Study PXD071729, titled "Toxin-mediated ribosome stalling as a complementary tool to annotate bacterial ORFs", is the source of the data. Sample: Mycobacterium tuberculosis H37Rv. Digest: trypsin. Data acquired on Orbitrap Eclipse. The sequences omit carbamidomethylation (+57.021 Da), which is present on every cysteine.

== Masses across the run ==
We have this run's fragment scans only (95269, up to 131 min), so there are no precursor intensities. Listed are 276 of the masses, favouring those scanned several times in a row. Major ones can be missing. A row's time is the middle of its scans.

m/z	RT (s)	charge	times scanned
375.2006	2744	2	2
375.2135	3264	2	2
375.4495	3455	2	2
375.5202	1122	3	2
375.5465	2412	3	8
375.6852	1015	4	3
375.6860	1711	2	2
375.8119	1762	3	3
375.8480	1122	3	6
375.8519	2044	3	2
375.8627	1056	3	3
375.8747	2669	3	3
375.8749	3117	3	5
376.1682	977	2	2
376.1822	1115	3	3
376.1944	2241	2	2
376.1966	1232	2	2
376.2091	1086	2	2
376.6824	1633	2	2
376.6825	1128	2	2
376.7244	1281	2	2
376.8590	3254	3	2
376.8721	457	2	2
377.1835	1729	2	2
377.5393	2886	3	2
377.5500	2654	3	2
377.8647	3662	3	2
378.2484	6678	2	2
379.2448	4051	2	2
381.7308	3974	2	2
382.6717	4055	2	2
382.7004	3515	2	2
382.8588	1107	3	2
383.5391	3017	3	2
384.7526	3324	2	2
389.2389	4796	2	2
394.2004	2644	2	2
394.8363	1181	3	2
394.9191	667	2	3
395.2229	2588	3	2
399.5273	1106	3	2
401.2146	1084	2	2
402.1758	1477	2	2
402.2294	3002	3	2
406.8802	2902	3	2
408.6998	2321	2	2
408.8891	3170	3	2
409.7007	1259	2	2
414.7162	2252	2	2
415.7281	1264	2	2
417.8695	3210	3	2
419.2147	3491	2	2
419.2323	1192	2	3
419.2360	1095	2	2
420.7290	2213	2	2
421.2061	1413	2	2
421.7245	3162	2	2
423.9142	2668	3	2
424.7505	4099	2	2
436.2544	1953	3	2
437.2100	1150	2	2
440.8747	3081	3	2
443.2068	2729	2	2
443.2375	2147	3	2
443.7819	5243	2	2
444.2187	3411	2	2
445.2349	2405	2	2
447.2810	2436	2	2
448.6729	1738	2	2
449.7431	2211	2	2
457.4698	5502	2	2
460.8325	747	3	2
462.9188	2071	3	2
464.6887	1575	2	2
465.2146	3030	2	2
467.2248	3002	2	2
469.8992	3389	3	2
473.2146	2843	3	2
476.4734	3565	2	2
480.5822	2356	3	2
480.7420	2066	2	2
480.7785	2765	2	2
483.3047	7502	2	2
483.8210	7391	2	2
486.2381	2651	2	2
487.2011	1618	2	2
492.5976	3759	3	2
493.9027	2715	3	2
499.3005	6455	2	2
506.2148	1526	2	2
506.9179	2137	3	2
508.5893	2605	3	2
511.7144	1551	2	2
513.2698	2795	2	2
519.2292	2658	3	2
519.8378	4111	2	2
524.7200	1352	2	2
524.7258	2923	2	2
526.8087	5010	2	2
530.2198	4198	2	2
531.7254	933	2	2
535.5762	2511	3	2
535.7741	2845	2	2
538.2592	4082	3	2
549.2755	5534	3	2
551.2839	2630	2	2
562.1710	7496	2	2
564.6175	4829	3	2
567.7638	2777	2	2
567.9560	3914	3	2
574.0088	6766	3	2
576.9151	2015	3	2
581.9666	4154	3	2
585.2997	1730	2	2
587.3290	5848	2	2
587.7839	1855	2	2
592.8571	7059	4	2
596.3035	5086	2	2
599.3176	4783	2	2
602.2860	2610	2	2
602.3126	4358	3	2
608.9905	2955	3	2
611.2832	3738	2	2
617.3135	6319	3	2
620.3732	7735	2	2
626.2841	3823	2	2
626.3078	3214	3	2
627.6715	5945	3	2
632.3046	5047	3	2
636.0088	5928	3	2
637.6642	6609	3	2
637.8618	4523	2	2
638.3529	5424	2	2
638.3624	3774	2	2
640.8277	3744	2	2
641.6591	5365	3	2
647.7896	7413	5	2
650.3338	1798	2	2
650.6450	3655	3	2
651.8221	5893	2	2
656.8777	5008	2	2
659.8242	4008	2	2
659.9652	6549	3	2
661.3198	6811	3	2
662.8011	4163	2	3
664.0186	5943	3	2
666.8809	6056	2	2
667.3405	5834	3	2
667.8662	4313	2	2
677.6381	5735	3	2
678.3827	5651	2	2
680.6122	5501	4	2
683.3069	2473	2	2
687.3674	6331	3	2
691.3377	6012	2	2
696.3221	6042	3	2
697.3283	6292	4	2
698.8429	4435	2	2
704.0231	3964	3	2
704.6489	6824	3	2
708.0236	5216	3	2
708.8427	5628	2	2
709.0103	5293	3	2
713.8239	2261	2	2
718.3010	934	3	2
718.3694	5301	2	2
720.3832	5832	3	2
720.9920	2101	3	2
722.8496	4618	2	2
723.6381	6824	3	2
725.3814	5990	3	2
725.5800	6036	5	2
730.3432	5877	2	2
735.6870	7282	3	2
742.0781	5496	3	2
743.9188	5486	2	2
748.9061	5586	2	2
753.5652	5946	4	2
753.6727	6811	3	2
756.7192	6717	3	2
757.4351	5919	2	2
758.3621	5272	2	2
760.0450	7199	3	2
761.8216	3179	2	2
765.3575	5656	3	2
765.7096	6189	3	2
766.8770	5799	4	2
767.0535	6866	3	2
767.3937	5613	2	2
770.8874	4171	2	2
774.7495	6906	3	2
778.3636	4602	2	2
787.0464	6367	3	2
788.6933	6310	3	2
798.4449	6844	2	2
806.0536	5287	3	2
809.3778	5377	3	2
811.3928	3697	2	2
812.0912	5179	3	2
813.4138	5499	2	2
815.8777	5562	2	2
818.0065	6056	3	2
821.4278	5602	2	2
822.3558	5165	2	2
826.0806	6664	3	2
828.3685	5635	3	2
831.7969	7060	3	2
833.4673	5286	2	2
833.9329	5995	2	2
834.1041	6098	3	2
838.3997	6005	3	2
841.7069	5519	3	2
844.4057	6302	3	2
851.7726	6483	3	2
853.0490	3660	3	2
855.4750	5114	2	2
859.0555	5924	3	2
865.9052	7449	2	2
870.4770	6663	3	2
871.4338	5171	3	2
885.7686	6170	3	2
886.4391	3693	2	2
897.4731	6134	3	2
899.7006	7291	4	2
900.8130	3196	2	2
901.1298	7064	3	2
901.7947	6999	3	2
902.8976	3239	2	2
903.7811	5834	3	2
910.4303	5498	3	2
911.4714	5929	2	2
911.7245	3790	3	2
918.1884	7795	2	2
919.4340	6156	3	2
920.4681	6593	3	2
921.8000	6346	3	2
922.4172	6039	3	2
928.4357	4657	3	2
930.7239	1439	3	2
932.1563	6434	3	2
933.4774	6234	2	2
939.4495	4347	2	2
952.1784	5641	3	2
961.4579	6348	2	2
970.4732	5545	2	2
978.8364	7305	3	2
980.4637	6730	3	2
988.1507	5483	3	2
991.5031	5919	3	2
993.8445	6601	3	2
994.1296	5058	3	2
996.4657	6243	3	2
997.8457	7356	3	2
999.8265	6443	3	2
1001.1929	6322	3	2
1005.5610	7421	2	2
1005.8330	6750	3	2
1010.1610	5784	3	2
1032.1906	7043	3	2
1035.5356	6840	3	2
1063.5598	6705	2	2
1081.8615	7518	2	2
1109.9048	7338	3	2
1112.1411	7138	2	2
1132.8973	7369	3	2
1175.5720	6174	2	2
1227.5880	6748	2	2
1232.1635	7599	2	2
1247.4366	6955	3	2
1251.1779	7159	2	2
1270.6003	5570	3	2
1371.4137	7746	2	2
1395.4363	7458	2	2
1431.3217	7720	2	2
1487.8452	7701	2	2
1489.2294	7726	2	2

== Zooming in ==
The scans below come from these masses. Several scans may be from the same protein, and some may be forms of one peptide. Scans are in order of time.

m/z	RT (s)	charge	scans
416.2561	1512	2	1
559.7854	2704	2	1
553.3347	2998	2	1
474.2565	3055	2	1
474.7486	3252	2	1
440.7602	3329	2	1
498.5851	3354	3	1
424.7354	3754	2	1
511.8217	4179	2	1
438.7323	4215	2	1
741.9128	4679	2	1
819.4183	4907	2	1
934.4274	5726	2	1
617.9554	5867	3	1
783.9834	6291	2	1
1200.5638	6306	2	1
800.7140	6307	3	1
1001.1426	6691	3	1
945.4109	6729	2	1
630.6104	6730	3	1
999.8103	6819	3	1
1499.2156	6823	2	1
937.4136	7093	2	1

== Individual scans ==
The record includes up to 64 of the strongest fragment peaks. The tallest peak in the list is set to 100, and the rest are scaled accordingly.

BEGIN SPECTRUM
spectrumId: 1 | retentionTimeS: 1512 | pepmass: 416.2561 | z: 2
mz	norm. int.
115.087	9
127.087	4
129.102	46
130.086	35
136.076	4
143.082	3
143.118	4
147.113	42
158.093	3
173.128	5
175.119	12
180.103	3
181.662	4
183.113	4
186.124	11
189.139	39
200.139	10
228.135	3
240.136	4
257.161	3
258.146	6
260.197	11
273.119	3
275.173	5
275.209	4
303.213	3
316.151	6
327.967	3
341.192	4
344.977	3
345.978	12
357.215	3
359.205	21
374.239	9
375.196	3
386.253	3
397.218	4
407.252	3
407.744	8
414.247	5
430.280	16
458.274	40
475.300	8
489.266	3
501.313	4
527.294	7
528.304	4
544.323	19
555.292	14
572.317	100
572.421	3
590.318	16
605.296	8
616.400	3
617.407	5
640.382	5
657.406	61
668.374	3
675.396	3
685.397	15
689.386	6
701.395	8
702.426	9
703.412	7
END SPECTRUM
Labelled peaks:
ion	m/z
y1-H2O	129.102
y1-NH3	130.086
y1	147.113
int NL-CO	200.139
int NL	228.135
y2	260.197
b3-H2O	341.192
y3-NH3	357.215
b3	359.205
y3	374.239
p-H2O++	407.252
p-NH3++	407.744
a4	430.280
b4	458.274
a5	544.323
b5-NH3	555.292
b5	572.317
a6	657.406
b6-NH3	668.374
y6	675.396
b6	685.397
What it could be:
1. RTTVNLK	99%

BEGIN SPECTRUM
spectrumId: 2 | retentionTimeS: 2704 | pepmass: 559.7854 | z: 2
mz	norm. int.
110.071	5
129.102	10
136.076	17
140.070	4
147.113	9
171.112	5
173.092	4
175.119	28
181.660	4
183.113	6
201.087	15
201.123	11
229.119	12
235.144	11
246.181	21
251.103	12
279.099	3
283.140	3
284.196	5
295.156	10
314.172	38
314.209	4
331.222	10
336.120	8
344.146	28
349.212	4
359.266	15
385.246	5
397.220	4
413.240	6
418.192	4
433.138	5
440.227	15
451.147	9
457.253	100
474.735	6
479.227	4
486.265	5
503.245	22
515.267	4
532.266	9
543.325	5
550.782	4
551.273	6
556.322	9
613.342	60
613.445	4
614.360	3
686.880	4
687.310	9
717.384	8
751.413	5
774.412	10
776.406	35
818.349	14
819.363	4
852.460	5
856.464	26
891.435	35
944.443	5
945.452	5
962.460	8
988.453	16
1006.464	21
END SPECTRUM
Labelled peaks:
ion	m/z
b2	171.112
y1	175.119
b3	284.196
y4++	295.156
y2	331.222
b4-H2O	397.220
y6++	418.192
y7++	474.735
y8++	503.245
p-H2O++	550.782
p-NH3++	551.273
y5-NH3	687.310
y6-NH3	818.349
b8	944.443
b8 M+1	945.452
y8-NH3	988.453
What it could be:
1. IGIMDEERR	99%
Probable second peptide in the scan: LDDYGVPANR, 2+, precursor 560.28. Ions: b2 229.119, b3 344.146, y4 457.253, y5 556.322, y6 613.342, y7 776.406, y8 891.435, y9 1006.464

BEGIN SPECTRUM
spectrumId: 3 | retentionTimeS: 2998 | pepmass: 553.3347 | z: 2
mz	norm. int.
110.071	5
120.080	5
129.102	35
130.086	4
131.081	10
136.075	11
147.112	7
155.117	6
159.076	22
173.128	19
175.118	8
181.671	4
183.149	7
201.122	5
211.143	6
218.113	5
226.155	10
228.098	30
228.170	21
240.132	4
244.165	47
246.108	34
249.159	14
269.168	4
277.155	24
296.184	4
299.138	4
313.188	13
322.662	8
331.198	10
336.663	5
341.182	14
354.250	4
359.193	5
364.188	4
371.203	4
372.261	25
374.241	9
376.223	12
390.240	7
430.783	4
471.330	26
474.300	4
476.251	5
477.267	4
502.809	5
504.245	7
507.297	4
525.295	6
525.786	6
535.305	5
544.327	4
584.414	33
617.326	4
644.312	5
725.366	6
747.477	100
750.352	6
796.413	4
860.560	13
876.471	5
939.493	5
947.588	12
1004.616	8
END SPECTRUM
Labelled peaks:
ion	m/z
y1-H2O	129.102
y1-NH3	130.086
a2	131.081
immonium Y	136.075
y1	147.112
b2	159.076
int SI-CO	173.128
int SI	201.122
a3	218.113
y2-H2O	226.155
b3-H2O	228.098
int VK	228.170
y2	244.165
b3	246.108
int IY-CO	249.159
int IY	277.155
a4	331.198
b4-H2O	341.182
y3-H2O	354.250
b4	359.193
int SIY	364.188
y3	372.261
y6++	374.241
int YIV	376.223
int IYI	390.240
y7++	430.783
y4	471.330
y8++	474.300
int SIYI	477.267
y9++	502.809
b5-H2O	504.245
p-H2O++	544.327
y5	584.414
b6-H2O	617.326
y6	747.477
y7	860.560
y8	947.588
y9	1004.616
What it could be:
1. TGSIYIVKPK	99%

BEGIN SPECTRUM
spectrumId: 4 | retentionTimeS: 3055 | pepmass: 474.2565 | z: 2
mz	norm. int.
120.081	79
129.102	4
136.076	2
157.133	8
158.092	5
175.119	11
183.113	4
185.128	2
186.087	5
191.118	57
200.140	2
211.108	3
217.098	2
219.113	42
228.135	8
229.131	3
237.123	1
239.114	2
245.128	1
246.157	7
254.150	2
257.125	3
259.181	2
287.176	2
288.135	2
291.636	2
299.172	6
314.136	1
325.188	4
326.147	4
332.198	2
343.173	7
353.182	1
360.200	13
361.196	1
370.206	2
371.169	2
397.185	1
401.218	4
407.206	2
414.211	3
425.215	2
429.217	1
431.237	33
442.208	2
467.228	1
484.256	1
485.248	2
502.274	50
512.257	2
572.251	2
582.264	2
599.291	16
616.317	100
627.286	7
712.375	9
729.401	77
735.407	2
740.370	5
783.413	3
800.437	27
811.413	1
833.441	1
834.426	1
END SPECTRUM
Labelled peaks:
ion	m/z
immonium F	120.081
int AL-CO	157.133
y1-NH3	158.092
y1	175.119
int AL	185.128
int NA	186.087
a2	191.118
int LN-CO	200.140
b2	219.113
int LN	228.135
y2-NH3	229.131
y2	246.157
int NAA	257.125
int ALN	299.172
b3	332.198
y3-NH3	343.173
y3	360.200
int ALNA	370.206
int NAAN	371.169
y4-NH3	414.211
b4-NH3	429.217
y4	431.237
y5-NH3	485.248
y5	502.274
y6-NH3	599.291
y6	616.317
y7-NH3	712.375
y7	729.401
y8-NH3	783.413
y8	800.437
What it could be:
1. FALNAANAR	99%
Probable second peptide in the scan: THSVM(ox)LPESFKK, 3+, precursor 473.92. Ions: b2 239.114, b3 326.147, b4 425.215, b5 572.251, y6 735.407

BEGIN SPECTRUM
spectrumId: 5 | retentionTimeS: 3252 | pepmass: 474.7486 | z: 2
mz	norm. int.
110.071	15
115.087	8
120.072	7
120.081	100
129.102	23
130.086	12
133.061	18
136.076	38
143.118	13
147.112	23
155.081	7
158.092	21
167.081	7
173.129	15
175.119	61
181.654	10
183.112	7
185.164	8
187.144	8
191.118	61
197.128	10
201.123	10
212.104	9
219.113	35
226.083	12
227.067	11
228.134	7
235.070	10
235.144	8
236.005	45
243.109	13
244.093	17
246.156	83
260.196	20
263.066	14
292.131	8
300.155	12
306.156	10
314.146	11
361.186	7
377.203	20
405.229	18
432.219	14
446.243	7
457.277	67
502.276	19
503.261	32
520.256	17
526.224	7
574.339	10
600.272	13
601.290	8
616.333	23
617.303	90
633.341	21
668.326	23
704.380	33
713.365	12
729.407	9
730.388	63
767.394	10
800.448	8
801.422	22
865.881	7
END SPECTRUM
Relative to scan 4, this peptide measures about 0.98 Da heavier. The peaks in common include scan 4's b2, y1 and y2. Shifted by that mass: scan 4's y3 to 361.186, y4 to 432.219, y5 to 503.261, y6 to 617.303, y7 to 730.388.
Labelled peaks:
ion	m/z
immonium F	120.081
y1-NH3	158.092
y1	175.119
a2	191.118
b2	219.113
int LN	228.134
y2	246.156
y3	361.186
y4	432.219
b4	446.243
y5	503.261
y6-NH3	600.272
y6	617.303
y7-NH3	713.365
y7	730.388
y8	801.422
What it could be:
1. FALNAAN(deam)AR	99%

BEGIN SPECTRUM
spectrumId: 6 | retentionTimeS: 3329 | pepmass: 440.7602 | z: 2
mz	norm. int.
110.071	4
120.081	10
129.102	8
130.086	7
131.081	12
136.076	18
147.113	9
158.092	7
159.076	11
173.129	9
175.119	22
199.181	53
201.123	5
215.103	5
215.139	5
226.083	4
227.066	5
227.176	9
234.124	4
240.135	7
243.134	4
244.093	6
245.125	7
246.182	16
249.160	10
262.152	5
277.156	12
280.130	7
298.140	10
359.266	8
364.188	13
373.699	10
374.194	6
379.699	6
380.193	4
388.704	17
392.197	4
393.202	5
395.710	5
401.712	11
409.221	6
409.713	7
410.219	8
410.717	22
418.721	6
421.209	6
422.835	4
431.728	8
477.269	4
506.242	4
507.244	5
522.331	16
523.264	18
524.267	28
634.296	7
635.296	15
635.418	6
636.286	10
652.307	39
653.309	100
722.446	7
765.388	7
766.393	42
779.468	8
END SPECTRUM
Relative to scan 3, this peptide measures about 225.15 Da lighter. The peaks in common include scan 3's b2 and y1. Moved by the same mass: scan 3's y4 to 246.182 (y2 here), y5 to 359.266 (y3 here), y6 to 522.331 (y4 here), y7 to 635.418 (y5 here), y8 to 722.446 (y6 here).
Labelled peaks:
ion	m/z
y1-H2O	129.102
y1-NH3	130.086
a2	131.081
immonium Y	136.076
y1	147.113
b2	159.076
y2	246.182
y3	359.266
y4	522.331
y5	635.418
y6	722.446
y7	779.468
What it could be:
1. TGSIYIVK	98%

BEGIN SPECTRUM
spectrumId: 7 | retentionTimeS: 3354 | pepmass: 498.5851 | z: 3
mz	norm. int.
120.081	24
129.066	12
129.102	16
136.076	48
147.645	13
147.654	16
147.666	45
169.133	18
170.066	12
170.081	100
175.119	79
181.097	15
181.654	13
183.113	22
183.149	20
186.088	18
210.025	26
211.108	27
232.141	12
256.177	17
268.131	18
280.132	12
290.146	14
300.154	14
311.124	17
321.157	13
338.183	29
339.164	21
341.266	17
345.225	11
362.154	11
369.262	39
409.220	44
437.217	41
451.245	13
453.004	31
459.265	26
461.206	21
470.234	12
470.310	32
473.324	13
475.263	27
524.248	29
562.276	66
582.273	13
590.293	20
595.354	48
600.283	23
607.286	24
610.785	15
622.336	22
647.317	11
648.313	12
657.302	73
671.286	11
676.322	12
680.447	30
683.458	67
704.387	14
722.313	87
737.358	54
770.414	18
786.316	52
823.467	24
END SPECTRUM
Labelled peaks:
ion	m/z
b2-NH3++	120.081
immonium Y	136.076
y1	175.119
b2	256.177
y2-NH3	321.157
y2	338.183
a3	341.266
b3	369.262
y3	409.220
y4	524.248
b5	595.354
y5-CH4SO	607.286
y10-H2O++	610.785
y5	671.286
y6-CH4SO	722.313
y6	786.316
b7	823.467
What it could be:
1. RVIEPIDM(ox)DAYR	99%

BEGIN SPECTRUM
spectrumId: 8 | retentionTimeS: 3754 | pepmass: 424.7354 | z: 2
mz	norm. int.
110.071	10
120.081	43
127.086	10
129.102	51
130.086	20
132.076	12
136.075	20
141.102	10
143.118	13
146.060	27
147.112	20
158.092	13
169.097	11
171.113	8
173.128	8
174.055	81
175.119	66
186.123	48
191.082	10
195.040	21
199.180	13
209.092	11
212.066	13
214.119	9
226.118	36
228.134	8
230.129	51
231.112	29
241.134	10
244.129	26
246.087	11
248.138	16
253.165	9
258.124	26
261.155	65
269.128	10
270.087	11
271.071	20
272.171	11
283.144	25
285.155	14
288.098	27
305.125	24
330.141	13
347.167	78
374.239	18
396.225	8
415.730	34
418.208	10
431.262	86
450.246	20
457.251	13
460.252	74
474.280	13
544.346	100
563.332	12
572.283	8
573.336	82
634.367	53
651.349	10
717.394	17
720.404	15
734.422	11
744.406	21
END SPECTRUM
Labelled peaks:
ion	m/z
y1-H2O	129.102
y1-NH3	130.086
y1	147.112
y2-NH3	244.129
y2	261.155
int GLN	285.155
b2-NH3	288.098
b2	305.125
y3	374.239
p-H2O++	415.730
b3	418.208
y4	431.262
y5	544.346
y6-NH3	717.394
y6	734.422
What it could be:
1. NW(kyn)LGLNK	90%

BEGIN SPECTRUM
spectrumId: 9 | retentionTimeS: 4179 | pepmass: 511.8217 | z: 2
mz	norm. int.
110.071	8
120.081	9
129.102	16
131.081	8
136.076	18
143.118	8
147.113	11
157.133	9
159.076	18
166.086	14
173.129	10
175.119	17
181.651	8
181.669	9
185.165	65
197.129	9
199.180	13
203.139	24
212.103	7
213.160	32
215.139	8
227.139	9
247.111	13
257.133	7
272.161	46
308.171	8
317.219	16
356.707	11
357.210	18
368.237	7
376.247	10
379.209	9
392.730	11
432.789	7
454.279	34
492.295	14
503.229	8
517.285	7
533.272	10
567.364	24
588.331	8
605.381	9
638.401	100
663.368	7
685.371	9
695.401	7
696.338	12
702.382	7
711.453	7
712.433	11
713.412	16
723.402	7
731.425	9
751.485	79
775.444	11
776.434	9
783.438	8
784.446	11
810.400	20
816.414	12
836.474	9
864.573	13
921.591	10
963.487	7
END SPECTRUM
Labelled peaks:
ion	m/z
immonium H	110.071
y1-H2O	129.102
a2	131.081
y1	147.113
b2	159.076
b3	272.161
int IHG	308.171
y3	317.219
y7++	376.247
int AIHG	379.209
y8++	432.789
y4	454.279
y5	567.364
y6	638.401
y7	751.485
y8	864.573
y9	921.591
What it could be:
1. TGLIAIHGLK	99%

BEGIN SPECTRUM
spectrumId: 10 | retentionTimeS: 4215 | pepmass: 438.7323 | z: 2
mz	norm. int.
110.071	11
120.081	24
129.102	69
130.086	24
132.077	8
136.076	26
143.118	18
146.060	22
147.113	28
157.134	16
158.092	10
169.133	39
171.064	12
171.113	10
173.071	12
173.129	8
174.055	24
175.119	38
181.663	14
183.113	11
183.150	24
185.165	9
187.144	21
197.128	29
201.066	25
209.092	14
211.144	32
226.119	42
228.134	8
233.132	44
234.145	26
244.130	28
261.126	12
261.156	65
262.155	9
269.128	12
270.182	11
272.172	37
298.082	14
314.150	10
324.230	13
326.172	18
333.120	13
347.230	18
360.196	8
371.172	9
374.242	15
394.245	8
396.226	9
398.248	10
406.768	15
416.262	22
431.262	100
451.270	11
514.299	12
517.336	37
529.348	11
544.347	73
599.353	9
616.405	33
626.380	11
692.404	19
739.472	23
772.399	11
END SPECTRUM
Compared with scan 8, this peptide measures about 27.99 Da heavier. Shared peaks include scan 8's y1, y2, y3, y4 and y5. Shifted by that mass: that scan's b2 to 333.120.
Labelled peaks:
ion	m/z
y1-H2O	129.102
y1-NH3	130.086
y1	147.113
y2-NH3	244.130
y2	261.156
b2	333.120
y3	374.242
y4	431.262
y5	544.347
What it could be:
1. NW(diox)LGLNK	90%

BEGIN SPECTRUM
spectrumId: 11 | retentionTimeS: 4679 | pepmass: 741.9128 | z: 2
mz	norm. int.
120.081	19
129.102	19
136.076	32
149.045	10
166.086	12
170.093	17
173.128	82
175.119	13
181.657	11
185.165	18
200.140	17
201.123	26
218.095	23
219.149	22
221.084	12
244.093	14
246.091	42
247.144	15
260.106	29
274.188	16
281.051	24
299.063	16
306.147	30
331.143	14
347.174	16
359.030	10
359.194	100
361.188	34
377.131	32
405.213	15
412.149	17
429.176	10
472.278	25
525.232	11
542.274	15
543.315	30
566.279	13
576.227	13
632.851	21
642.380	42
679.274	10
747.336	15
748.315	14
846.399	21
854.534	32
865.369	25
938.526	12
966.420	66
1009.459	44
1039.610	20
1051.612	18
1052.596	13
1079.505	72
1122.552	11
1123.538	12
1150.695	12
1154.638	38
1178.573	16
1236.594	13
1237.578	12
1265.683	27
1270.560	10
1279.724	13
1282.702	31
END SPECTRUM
Labelled peaks:
ion	m/z
y1-H2O	129.102
a2	173.128
b2	201.123
y3	359.194
int QDGQ	429.176
y4	472.278
y5	543.315
y12-H2O++	632.851
y6	642.380
y8	854.534
y10	1039.610
y11	1154.638
y12-NH3	1265.683
y12	1282.702
What it could be:
1. TVQDGQLVVALPDK	99%

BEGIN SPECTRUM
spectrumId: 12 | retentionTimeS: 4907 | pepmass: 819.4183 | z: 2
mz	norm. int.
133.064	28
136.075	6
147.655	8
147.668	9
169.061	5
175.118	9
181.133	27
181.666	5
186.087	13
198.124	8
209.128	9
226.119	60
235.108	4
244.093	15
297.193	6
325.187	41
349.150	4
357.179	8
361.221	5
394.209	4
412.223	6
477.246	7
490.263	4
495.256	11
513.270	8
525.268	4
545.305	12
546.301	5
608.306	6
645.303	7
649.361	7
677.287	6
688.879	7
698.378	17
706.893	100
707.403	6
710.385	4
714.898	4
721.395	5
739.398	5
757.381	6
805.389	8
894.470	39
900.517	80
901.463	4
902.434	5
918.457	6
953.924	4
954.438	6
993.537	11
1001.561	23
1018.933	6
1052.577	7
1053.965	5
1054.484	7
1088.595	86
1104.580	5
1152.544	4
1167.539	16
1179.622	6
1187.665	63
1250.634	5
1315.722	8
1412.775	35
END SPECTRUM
Labelled peaks:
ion	m/z
b7	645.303
y7	710.385
y9	894.470
y10	993.537
y11	1179.622
What it could be:
1. AGASTAWVPSPTAATLH	75%
2. none of these	25%

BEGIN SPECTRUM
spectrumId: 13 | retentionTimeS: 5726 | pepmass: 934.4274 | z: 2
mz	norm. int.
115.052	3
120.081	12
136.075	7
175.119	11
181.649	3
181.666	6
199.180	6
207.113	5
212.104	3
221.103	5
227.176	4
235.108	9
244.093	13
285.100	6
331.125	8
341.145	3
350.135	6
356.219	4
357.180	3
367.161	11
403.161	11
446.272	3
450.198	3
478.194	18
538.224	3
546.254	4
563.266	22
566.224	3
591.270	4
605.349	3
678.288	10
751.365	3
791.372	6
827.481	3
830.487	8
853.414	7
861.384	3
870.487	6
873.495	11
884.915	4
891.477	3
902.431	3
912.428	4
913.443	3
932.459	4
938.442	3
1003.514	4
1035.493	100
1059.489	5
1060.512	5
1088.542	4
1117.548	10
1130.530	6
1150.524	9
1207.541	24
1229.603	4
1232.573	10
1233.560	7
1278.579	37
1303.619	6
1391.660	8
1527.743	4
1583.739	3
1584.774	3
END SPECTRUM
Labelled peaks:
ion	m/z
immonium F	120.081
y1	175.119
b2-CH4SO	221.103
b2	285.100
p-CH4SO++	902.431
y7	912.428
y8	1059.489
y9	1130.530
y10	1229.603
y14	1583.739
What it could be:
1. M(ox)HGPAEVAFTCELFSR	90%
Probable second peptide in the scan: FSDQIAGDPFIDMQER, 2+, precursor 934.93. Ions: b2 235.108, b3 350.135, b4 478.194, y5 678.288, y6 791.372, y7 938.442, y8 1035.493, y9 1150.524, y10 1207.541, y11 1278.579, y12 1391.660

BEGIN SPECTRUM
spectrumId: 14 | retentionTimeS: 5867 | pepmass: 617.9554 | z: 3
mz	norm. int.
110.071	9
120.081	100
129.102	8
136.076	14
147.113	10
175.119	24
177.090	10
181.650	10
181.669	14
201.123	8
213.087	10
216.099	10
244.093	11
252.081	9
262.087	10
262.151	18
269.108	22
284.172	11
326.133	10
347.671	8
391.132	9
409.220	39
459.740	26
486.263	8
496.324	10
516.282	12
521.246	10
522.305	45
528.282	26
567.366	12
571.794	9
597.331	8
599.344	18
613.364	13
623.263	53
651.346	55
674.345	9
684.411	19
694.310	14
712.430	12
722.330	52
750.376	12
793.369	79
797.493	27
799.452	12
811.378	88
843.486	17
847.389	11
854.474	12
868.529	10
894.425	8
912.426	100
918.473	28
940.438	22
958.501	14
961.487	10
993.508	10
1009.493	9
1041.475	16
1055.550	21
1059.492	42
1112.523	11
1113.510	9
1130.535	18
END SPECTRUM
Relative to scan 13, the neutral mass is about 16.00 Da lighter. Shared peaks include that scan's y1, y7, y8 and y9. Shifted by that mass: that scan's b2 to 269.108.
Labelled peaks:
ion	m/z
immonium H	110.071
immonium F	120.081
y1	175.119
int TC	262.087
y2	262.151
b2	269.108
int TCE	391.132
y3	409.220
b10++	521.246
y4	522.305
b6	623.263
y5	651.346
b7	722.330
b8	793.369
y6	811.378
y7-H2O	894.425
y7	912.426
b9	940.438
b10	1041.475
y8	1059.492
y9-H2O	1112.523
y9-NH3	1113.510
y9	1130.535
What it could be:
1. MHGPAEVAFTCELFSR	99%
Probable second peptide in the scan: KDELLLSPDEFAIVHK, 3+, precursor 618.67. Ions: y1 147.113, y2 284.172, y4 496.324, y5 567.366, b5 599.344, b6 712.430, b7 799.452, y8 958.501, y9 1055.550

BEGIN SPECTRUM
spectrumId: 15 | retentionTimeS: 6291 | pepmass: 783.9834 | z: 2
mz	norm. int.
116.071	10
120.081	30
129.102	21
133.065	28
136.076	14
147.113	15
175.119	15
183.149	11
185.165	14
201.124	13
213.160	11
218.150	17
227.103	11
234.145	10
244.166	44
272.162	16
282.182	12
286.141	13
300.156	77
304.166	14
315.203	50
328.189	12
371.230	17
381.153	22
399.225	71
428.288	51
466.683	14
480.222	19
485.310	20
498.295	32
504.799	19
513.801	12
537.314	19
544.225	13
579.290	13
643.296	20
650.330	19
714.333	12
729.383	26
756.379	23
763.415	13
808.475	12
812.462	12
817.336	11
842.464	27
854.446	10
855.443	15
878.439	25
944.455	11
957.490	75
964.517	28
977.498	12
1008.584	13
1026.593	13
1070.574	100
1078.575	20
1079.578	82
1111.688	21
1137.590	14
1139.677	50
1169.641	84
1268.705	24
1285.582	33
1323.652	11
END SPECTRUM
Labelled peaks:
ion	m/z
y1-H2O	129.102
y1	147.113
y2-NH3	201.124
y2	218.150
y4	428.288
b9-H2O++	504.799
b9++	513.801
b7	812.462
b9-H2O	1008.584
b9	1026.593
a10	1111.688
b10	1139.677
What it could be:
1. RATIEQLLTIPLAK	90%
Probable second peptide in the scan: ADIVVLDIEDAVAPK, 2+, precursor 784.43. Ions: y2 244.166, b3 300.156, y3 315.203, b4 399.225, y5 485.310, b5 498.295, y8 842.464, y9 957.490, y10 1070.574, y11 1169.641, y12 1268.705

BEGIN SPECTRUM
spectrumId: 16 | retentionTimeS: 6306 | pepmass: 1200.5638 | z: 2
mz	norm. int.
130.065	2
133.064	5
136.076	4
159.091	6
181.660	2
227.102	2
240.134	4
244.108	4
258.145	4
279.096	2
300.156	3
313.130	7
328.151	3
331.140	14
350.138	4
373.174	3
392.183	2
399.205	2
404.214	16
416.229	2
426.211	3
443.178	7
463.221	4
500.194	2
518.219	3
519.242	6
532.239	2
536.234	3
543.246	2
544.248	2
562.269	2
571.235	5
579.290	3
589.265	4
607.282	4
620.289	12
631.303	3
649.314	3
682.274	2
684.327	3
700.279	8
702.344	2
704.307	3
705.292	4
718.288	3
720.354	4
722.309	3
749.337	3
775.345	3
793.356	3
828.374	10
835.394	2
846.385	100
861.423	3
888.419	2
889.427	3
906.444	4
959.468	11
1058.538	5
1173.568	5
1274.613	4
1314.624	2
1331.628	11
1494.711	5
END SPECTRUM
Labelled peaks:
ion	m/z
immonium Y	136.076
immonium W	159.091
int PE	227.102
b2	244.108
y2-H2O	258.145
int YD	279.096
int DAL	300.156
b3-H2O	313.130
int PET	328.151
b3	331.140
int YDA	350.138
int GTDV	373.174
int LYD	392.183
y4	404.214
b4-H2O	426.211
int PETD	443.178
int LYDA	463.221
y5	519.242
int PETDGA	571.235
a5	579.290
b5	607.282
y6	620.289
b6-H2O	704.307
b6	722.309
y7	749.337
b7-H2O	775.345
b7	793.356
y8-H2O	828.374
y8	846.385
b8-H2O	888.419
b8	906.444
y9	959.468
y10	1058.538
y11	1173.568
y12	1274.613
y13	1331.628
y14	1494.711
What it could be:
1. WGSLYDALYGTDVIPETDGAEK	99%

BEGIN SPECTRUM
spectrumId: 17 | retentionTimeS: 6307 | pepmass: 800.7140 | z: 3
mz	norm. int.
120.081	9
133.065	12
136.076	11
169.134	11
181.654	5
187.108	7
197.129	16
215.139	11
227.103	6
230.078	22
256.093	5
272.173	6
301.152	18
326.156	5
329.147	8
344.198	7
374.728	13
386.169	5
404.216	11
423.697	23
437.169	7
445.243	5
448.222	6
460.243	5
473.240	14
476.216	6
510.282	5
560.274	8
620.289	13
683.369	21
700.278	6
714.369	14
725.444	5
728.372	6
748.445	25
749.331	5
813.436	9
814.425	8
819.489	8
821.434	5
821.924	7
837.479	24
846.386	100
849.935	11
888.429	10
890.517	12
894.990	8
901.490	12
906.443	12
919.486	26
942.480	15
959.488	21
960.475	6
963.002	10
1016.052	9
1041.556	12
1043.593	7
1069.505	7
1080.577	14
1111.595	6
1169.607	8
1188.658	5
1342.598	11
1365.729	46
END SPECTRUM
The same neutral mass as scan 16, in a different charge state and at about the same time. Recurring here: that scan's b8, y4, y6, y7 and y8.
Labelled peaks:
ion	m/z
immonium Y	136.076
y4	404.216
y8++	423.697
int YGTD	437.169
y6	620.289
y7	749.331
y8	846.386
b8-H2O	888.429
b8	906.443
b9	1069.505
b12	1342.598
What it could be:
1. WGSLYDALYGTDVIPETDGAEK	90%
Probable second peptide in the scan: GGDVFSPVFEPVQVEVGFHTPR, 3+, precursor 800.74. Ions: b3 230.078, y2 272.173, b4 329.147, b5 476.216, y4 510.282, y6 714.369, y7 813.436, y8 942.480, y9 1041.556, y10 1169.607, y12 1365.729

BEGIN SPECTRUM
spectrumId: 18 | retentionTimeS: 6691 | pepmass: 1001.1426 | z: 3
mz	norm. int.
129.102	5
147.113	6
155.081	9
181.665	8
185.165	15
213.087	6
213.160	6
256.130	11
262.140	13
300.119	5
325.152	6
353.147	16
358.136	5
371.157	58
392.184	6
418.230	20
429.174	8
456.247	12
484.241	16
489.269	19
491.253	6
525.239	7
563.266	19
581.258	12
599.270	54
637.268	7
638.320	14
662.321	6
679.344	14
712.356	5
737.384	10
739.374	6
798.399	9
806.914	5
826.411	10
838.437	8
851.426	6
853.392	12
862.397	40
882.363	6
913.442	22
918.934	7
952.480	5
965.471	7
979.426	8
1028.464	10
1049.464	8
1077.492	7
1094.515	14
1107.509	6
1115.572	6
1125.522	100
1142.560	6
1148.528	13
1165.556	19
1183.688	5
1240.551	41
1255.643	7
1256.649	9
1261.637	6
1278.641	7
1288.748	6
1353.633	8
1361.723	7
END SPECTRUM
Labelled peaks:
ion	m/z
y1-H2O	129.102
y1	147.113
int PG	155.081
a2	185.165
int DP	213.087
b2	213.160
int PGT	256.130
y2	262.140
int PDS	300.119
int NNE	358.136
int PGTD	371.157
int LYD	392.184
y4	418.230
int NNEA	429.174
int PGTDI	484.241
y5	489.269
b4	491.253
int YDFV	525.239
y10++	563.266
int PGTDID	599.270
b5	638.320
y6-NH3	662.321
y6	679.344
b6	737.384
y7	826.411
b7	851.426
y16-H2O++	853.392
y16++	862.397
y8	913.442
y17++	918.934
b8	965.471
y9	1028.464
b9-NH3	1077.492
b9	1094.515
y10-H2O	1107.509
y10	1125.522
b10-NH3	1148.528
b10	1165.556
y11	1240.551
b11	1278.641
y12	1353.633
What it could be:
1. VLYDFVNNEALPGTDIDPDSFW(kyn)AGVDK	90%

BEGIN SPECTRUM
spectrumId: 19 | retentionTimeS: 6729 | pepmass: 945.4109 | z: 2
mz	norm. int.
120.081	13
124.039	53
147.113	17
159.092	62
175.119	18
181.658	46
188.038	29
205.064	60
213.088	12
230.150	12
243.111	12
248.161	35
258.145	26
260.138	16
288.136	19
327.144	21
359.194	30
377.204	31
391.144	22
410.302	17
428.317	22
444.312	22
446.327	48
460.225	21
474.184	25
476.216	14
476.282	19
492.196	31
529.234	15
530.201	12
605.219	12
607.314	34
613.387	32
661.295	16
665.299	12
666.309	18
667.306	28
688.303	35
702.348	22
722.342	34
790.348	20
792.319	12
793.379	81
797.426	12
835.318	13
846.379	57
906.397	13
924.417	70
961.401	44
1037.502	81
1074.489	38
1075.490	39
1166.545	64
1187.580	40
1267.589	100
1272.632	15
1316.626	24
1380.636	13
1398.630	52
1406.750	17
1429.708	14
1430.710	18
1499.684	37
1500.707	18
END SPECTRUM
Labelled peaks:
ion	m/z
y1	147.113
immonium W	159.092
b2	205.064
y2-H2O	230.150
y2	248.161
int WT-CO	260.138
int WT	288.136
b3-CH4SO	327.144
y3-H2O	359.194
y3	377.204
b3	391.144
b4-H2O	474.184
b4	492.196
b5-H2O	605.219
y5	607.314
y6	722.342
y7	793.379
b7-H2O	835.318
y8	924.417
y9	1037.502
y10	1166.545
y11	1267.589
y12-H2O	1380.636
y12	1398.630
y13	1499.684
What it could be:
1. GM(ox)WTMTELMADMVETK	99%

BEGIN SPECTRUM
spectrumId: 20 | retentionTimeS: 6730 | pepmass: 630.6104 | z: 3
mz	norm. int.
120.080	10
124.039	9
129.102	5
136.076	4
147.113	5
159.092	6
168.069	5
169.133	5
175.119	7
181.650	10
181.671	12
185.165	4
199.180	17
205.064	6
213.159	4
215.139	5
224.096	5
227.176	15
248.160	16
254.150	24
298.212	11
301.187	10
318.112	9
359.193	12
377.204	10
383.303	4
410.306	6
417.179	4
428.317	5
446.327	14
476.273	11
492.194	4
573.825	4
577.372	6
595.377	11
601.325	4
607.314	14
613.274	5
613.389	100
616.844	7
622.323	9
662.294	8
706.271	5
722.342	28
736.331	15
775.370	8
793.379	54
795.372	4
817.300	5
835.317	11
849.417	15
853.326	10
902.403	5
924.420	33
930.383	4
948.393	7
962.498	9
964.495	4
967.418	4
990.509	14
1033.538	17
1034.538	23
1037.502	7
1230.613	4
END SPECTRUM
Same neutral mass as scan 19, at another charge and at about the same time. The peaks in common include scan 19's y1, y2, y3, y5, y6, y7, y8 and y9.
Labelled peaks:
ion	m/z
y1-H2O	129.102
y1	147.113
immonium W	159.092
b2	205.064
y2	248.160
int MAD	318.112
y3-H2O	359.193
y3	377.204
int ADMV	417.179
y4	476.273
b4	492.194
y5	607.314
b6-H2O	706.271
y6	722.342
y7-H2O	775.370
y7	793.379
b7-H2O	835.317
b7	853.326
y8	924.420
b8-H2O	948.393
y9	1037.502
What it could be:
1. GM(ox)WTMTELMADMVETK	98%

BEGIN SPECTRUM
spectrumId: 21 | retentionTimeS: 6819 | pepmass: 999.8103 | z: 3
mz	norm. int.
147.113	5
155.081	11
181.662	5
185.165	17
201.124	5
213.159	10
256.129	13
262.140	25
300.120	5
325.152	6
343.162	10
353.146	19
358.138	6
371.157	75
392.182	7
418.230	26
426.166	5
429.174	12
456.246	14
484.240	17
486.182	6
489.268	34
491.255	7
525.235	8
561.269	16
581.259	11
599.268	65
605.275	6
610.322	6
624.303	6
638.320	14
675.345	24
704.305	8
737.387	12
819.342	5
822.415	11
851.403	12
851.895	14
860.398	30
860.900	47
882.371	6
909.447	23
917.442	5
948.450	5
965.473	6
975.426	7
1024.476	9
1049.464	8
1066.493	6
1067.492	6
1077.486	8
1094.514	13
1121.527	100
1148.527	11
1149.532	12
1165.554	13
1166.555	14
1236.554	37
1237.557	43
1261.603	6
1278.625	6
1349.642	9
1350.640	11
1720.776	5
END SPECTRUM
Relative to scan 18, the neutral mass is about 4.00 Da lighter. The peaks in common include scan 18's b6, b8, b9, b10, y1, y2, y4 and y5. Moved by the same mass: that scan's y6 to 675.345, y7 to 822.415, y8 to 909.447, y9 to 1024.476, y10 to 1121.527.
Labelled peaks:
ion	m/z
y1	147.113
int PG	155.081
a2	185.165
b2	213.159
int PGT	256.129
y2	262.140
int PDS	300.120
int AGVD	343.162
int NNE	358.138
int PGTD	371.157
int LYD	392.182
y4	418.230
int YDF	426.166
int NNEA	429.174
int PGTDI	484.240
y5	489.268
b4	491.255
int YDFV	525.235
y10++	561.269
int PGTDID	599.268
a5	610.322
b5	638.320
y6	675.345
int PDSFWA	704.305
b6	737.387
y7	822.415
y16++	860.398
y16++ M+1	860.900
y8	909.447
b8-NH3	948.450
b8	965.473
y9	1024.476
b9-NH3	1077.486
b9	1094.514
y10	1121.527
b10-NH3	1148.527
b10-NH3 M+1	1149.532
b10	1165.554
b10 M+1	1166.555
y11	1236.554
y11 M+1	1237.557
b11-NH3	1261.603
y12	1349.642
y12 M+1	1350.640
What it could be:
1. VLYDFVNNEALPGTDIDPDSFWAGVDK	99%

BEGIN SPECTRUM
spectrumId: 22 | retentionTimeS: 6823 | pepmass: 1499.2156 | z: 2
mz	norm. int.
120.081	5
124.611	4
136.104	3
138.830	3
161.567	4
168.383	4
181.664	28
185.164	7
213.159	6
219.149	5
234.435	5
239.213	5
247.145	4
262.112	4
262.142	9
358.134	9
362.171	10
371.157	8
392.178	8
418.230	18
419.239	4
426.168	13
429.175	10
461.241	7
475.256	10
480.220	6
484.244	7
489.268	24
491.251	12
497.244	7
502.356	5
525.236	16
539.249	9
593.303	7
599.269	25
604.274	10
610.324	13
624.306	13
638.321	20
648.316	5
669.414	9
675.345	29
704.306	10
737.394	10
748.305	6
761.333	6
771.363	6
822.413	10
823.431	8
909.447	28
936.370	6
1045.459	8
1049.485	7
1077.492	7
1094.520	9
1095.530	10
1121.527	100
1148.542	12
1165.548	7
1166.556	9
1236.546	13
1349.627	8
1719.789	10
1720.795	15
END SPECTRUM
The same neutral mass as scan 21, in a different charge state and at about the same time. Shared peaks include scan 21's y4, y5, y6, y7, y8, y10, y11 and y12.
Labelled peaks:
ion	m/z
immonium F	120.081
a2	185.164
b2	213.159
int FV-CO	219.149
int FV	247.145
y2	262.142
int NNE	358.134
int DFV	362.171
int PGTD	371.157
y4	418.230
int YDF	426.168
int NNEA	429.175
int PGTDI	484.244
y5	489.268
b4	491.251
int YDFV	525.236
int LYDF	539.249
int PGTDID	599.269
a5	610.324
b5	638.321
y6	675.345
int PDSFWA	704.306
b6	737.394
y7	822.413
y8	909.447
b9-NH3	1077.492
b9	1094.520
b9 M+1	1095.530
y10	1121.527
b10-NH3	1148.542
b10	1165.548
b10 M+1	1166.556
y11	1236.546
y12	1349.627
y16	1719.789
y16 M+1	1720.795
What it could be:
1. VLYDFVNNEALPGTDIDPDSFWAGVDK	99%

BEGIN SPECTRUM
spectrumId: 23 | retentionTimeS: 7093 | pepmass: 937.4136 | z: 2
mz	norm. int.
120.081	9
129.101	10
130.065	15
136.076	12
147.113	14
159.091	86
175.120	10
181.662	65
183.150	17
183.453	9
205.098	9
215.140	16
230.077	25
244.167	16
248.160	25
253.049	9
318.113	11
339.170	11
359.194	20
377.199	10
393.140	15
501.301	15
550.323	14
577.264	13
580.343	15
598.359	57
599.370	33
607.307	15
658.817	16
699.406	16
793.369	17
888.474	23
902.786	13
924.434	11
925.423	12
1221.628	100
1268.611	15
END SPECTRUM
Against scan 19, the neutral mass is about 15.99 Da lighter. Recurring here: that scan's y1, y2, y3, y5, y7 and y8.
Labelled peaks:
ion	m/z
y1-H2O	129.101
y1	147.113
immonium W	159.091
y2	248.160
int MAD	318.113
y3-H2O	359.194
y3	377.199
y5	607.307
y7	793.369
y8	924.434
What it could be:
1. GMWTMTELMADMVETK	90%

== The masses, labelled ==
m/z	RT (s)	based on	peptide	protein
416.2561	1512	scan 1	RTTVNLK	glcB
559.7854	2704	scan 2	IGIMDEERR	glcB
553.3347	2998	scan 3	TGSIYIVKPK	glcB
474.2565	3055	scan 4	FALNAANAR	glcB
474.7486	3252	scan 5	FALNAAN(deam)AR	glcB
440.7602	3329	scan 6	TGSIYIVK	glcB
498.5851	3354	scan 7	RVIEPIDM(ox)DAYR	glcB
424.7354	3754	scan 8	NW(kyn)LGLNK	glcB
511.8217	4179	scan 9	TGLIAIHGLK	glcB
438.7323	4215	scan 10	NW(diox)LGLNK	glcB
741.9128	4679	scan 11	TVQDGQLVVALPDK	glcB
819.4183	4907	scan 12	AGASTAWVPSPTAATLH (uncertain)	glcB, if the peptide is right
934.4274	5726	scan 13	M(ox)HGPAEVAFTCELFSR	glcB
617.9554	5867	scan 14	MHGPAEVAFTCELFSR	glcB
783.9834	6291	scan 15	RATIEQLLTIPLAK	glcB
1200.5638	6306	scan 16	WGSLYDALYGTDVIPETDGAEK	glcB
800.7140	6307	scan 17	WGSLYDALYGTDVIPETDGAEK	glcB
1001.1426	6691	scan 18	VLYDFVNNEALPGTDIDPDSFW(kyn)AGVDK	glcB
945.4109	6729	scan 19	GM(ox)WTMTELMADMVETK	glcB
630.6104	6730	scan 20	GM(ox)WTMTELMADMVETK	glcB
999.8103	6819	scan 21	VLYDFVNNEALPGTDIDPDSFWAGVDK	glcB
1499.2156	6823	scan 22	VLYDFVNNEALPGTDIDPDSFWAGVDK	glcB
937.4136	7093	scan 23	GMWTMTELMADMVETK	glcB

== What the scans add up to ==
- Scans 1, 2, 3, 4, 5, 6, 7, 8, 9, 10, 11, 13, 14, 15, 16, 17, 18, 19, 20, 21, 22 and 23: 14 peptides of Malate synthase G (glcB, P9WK17). These scans cover residues 15-41, 71-82, 126-156, 194-207, 290-296, 368-377, 390-415, 429-443, 514-529 and 572-585 of its 741 residues. Scan 12 may belong here too.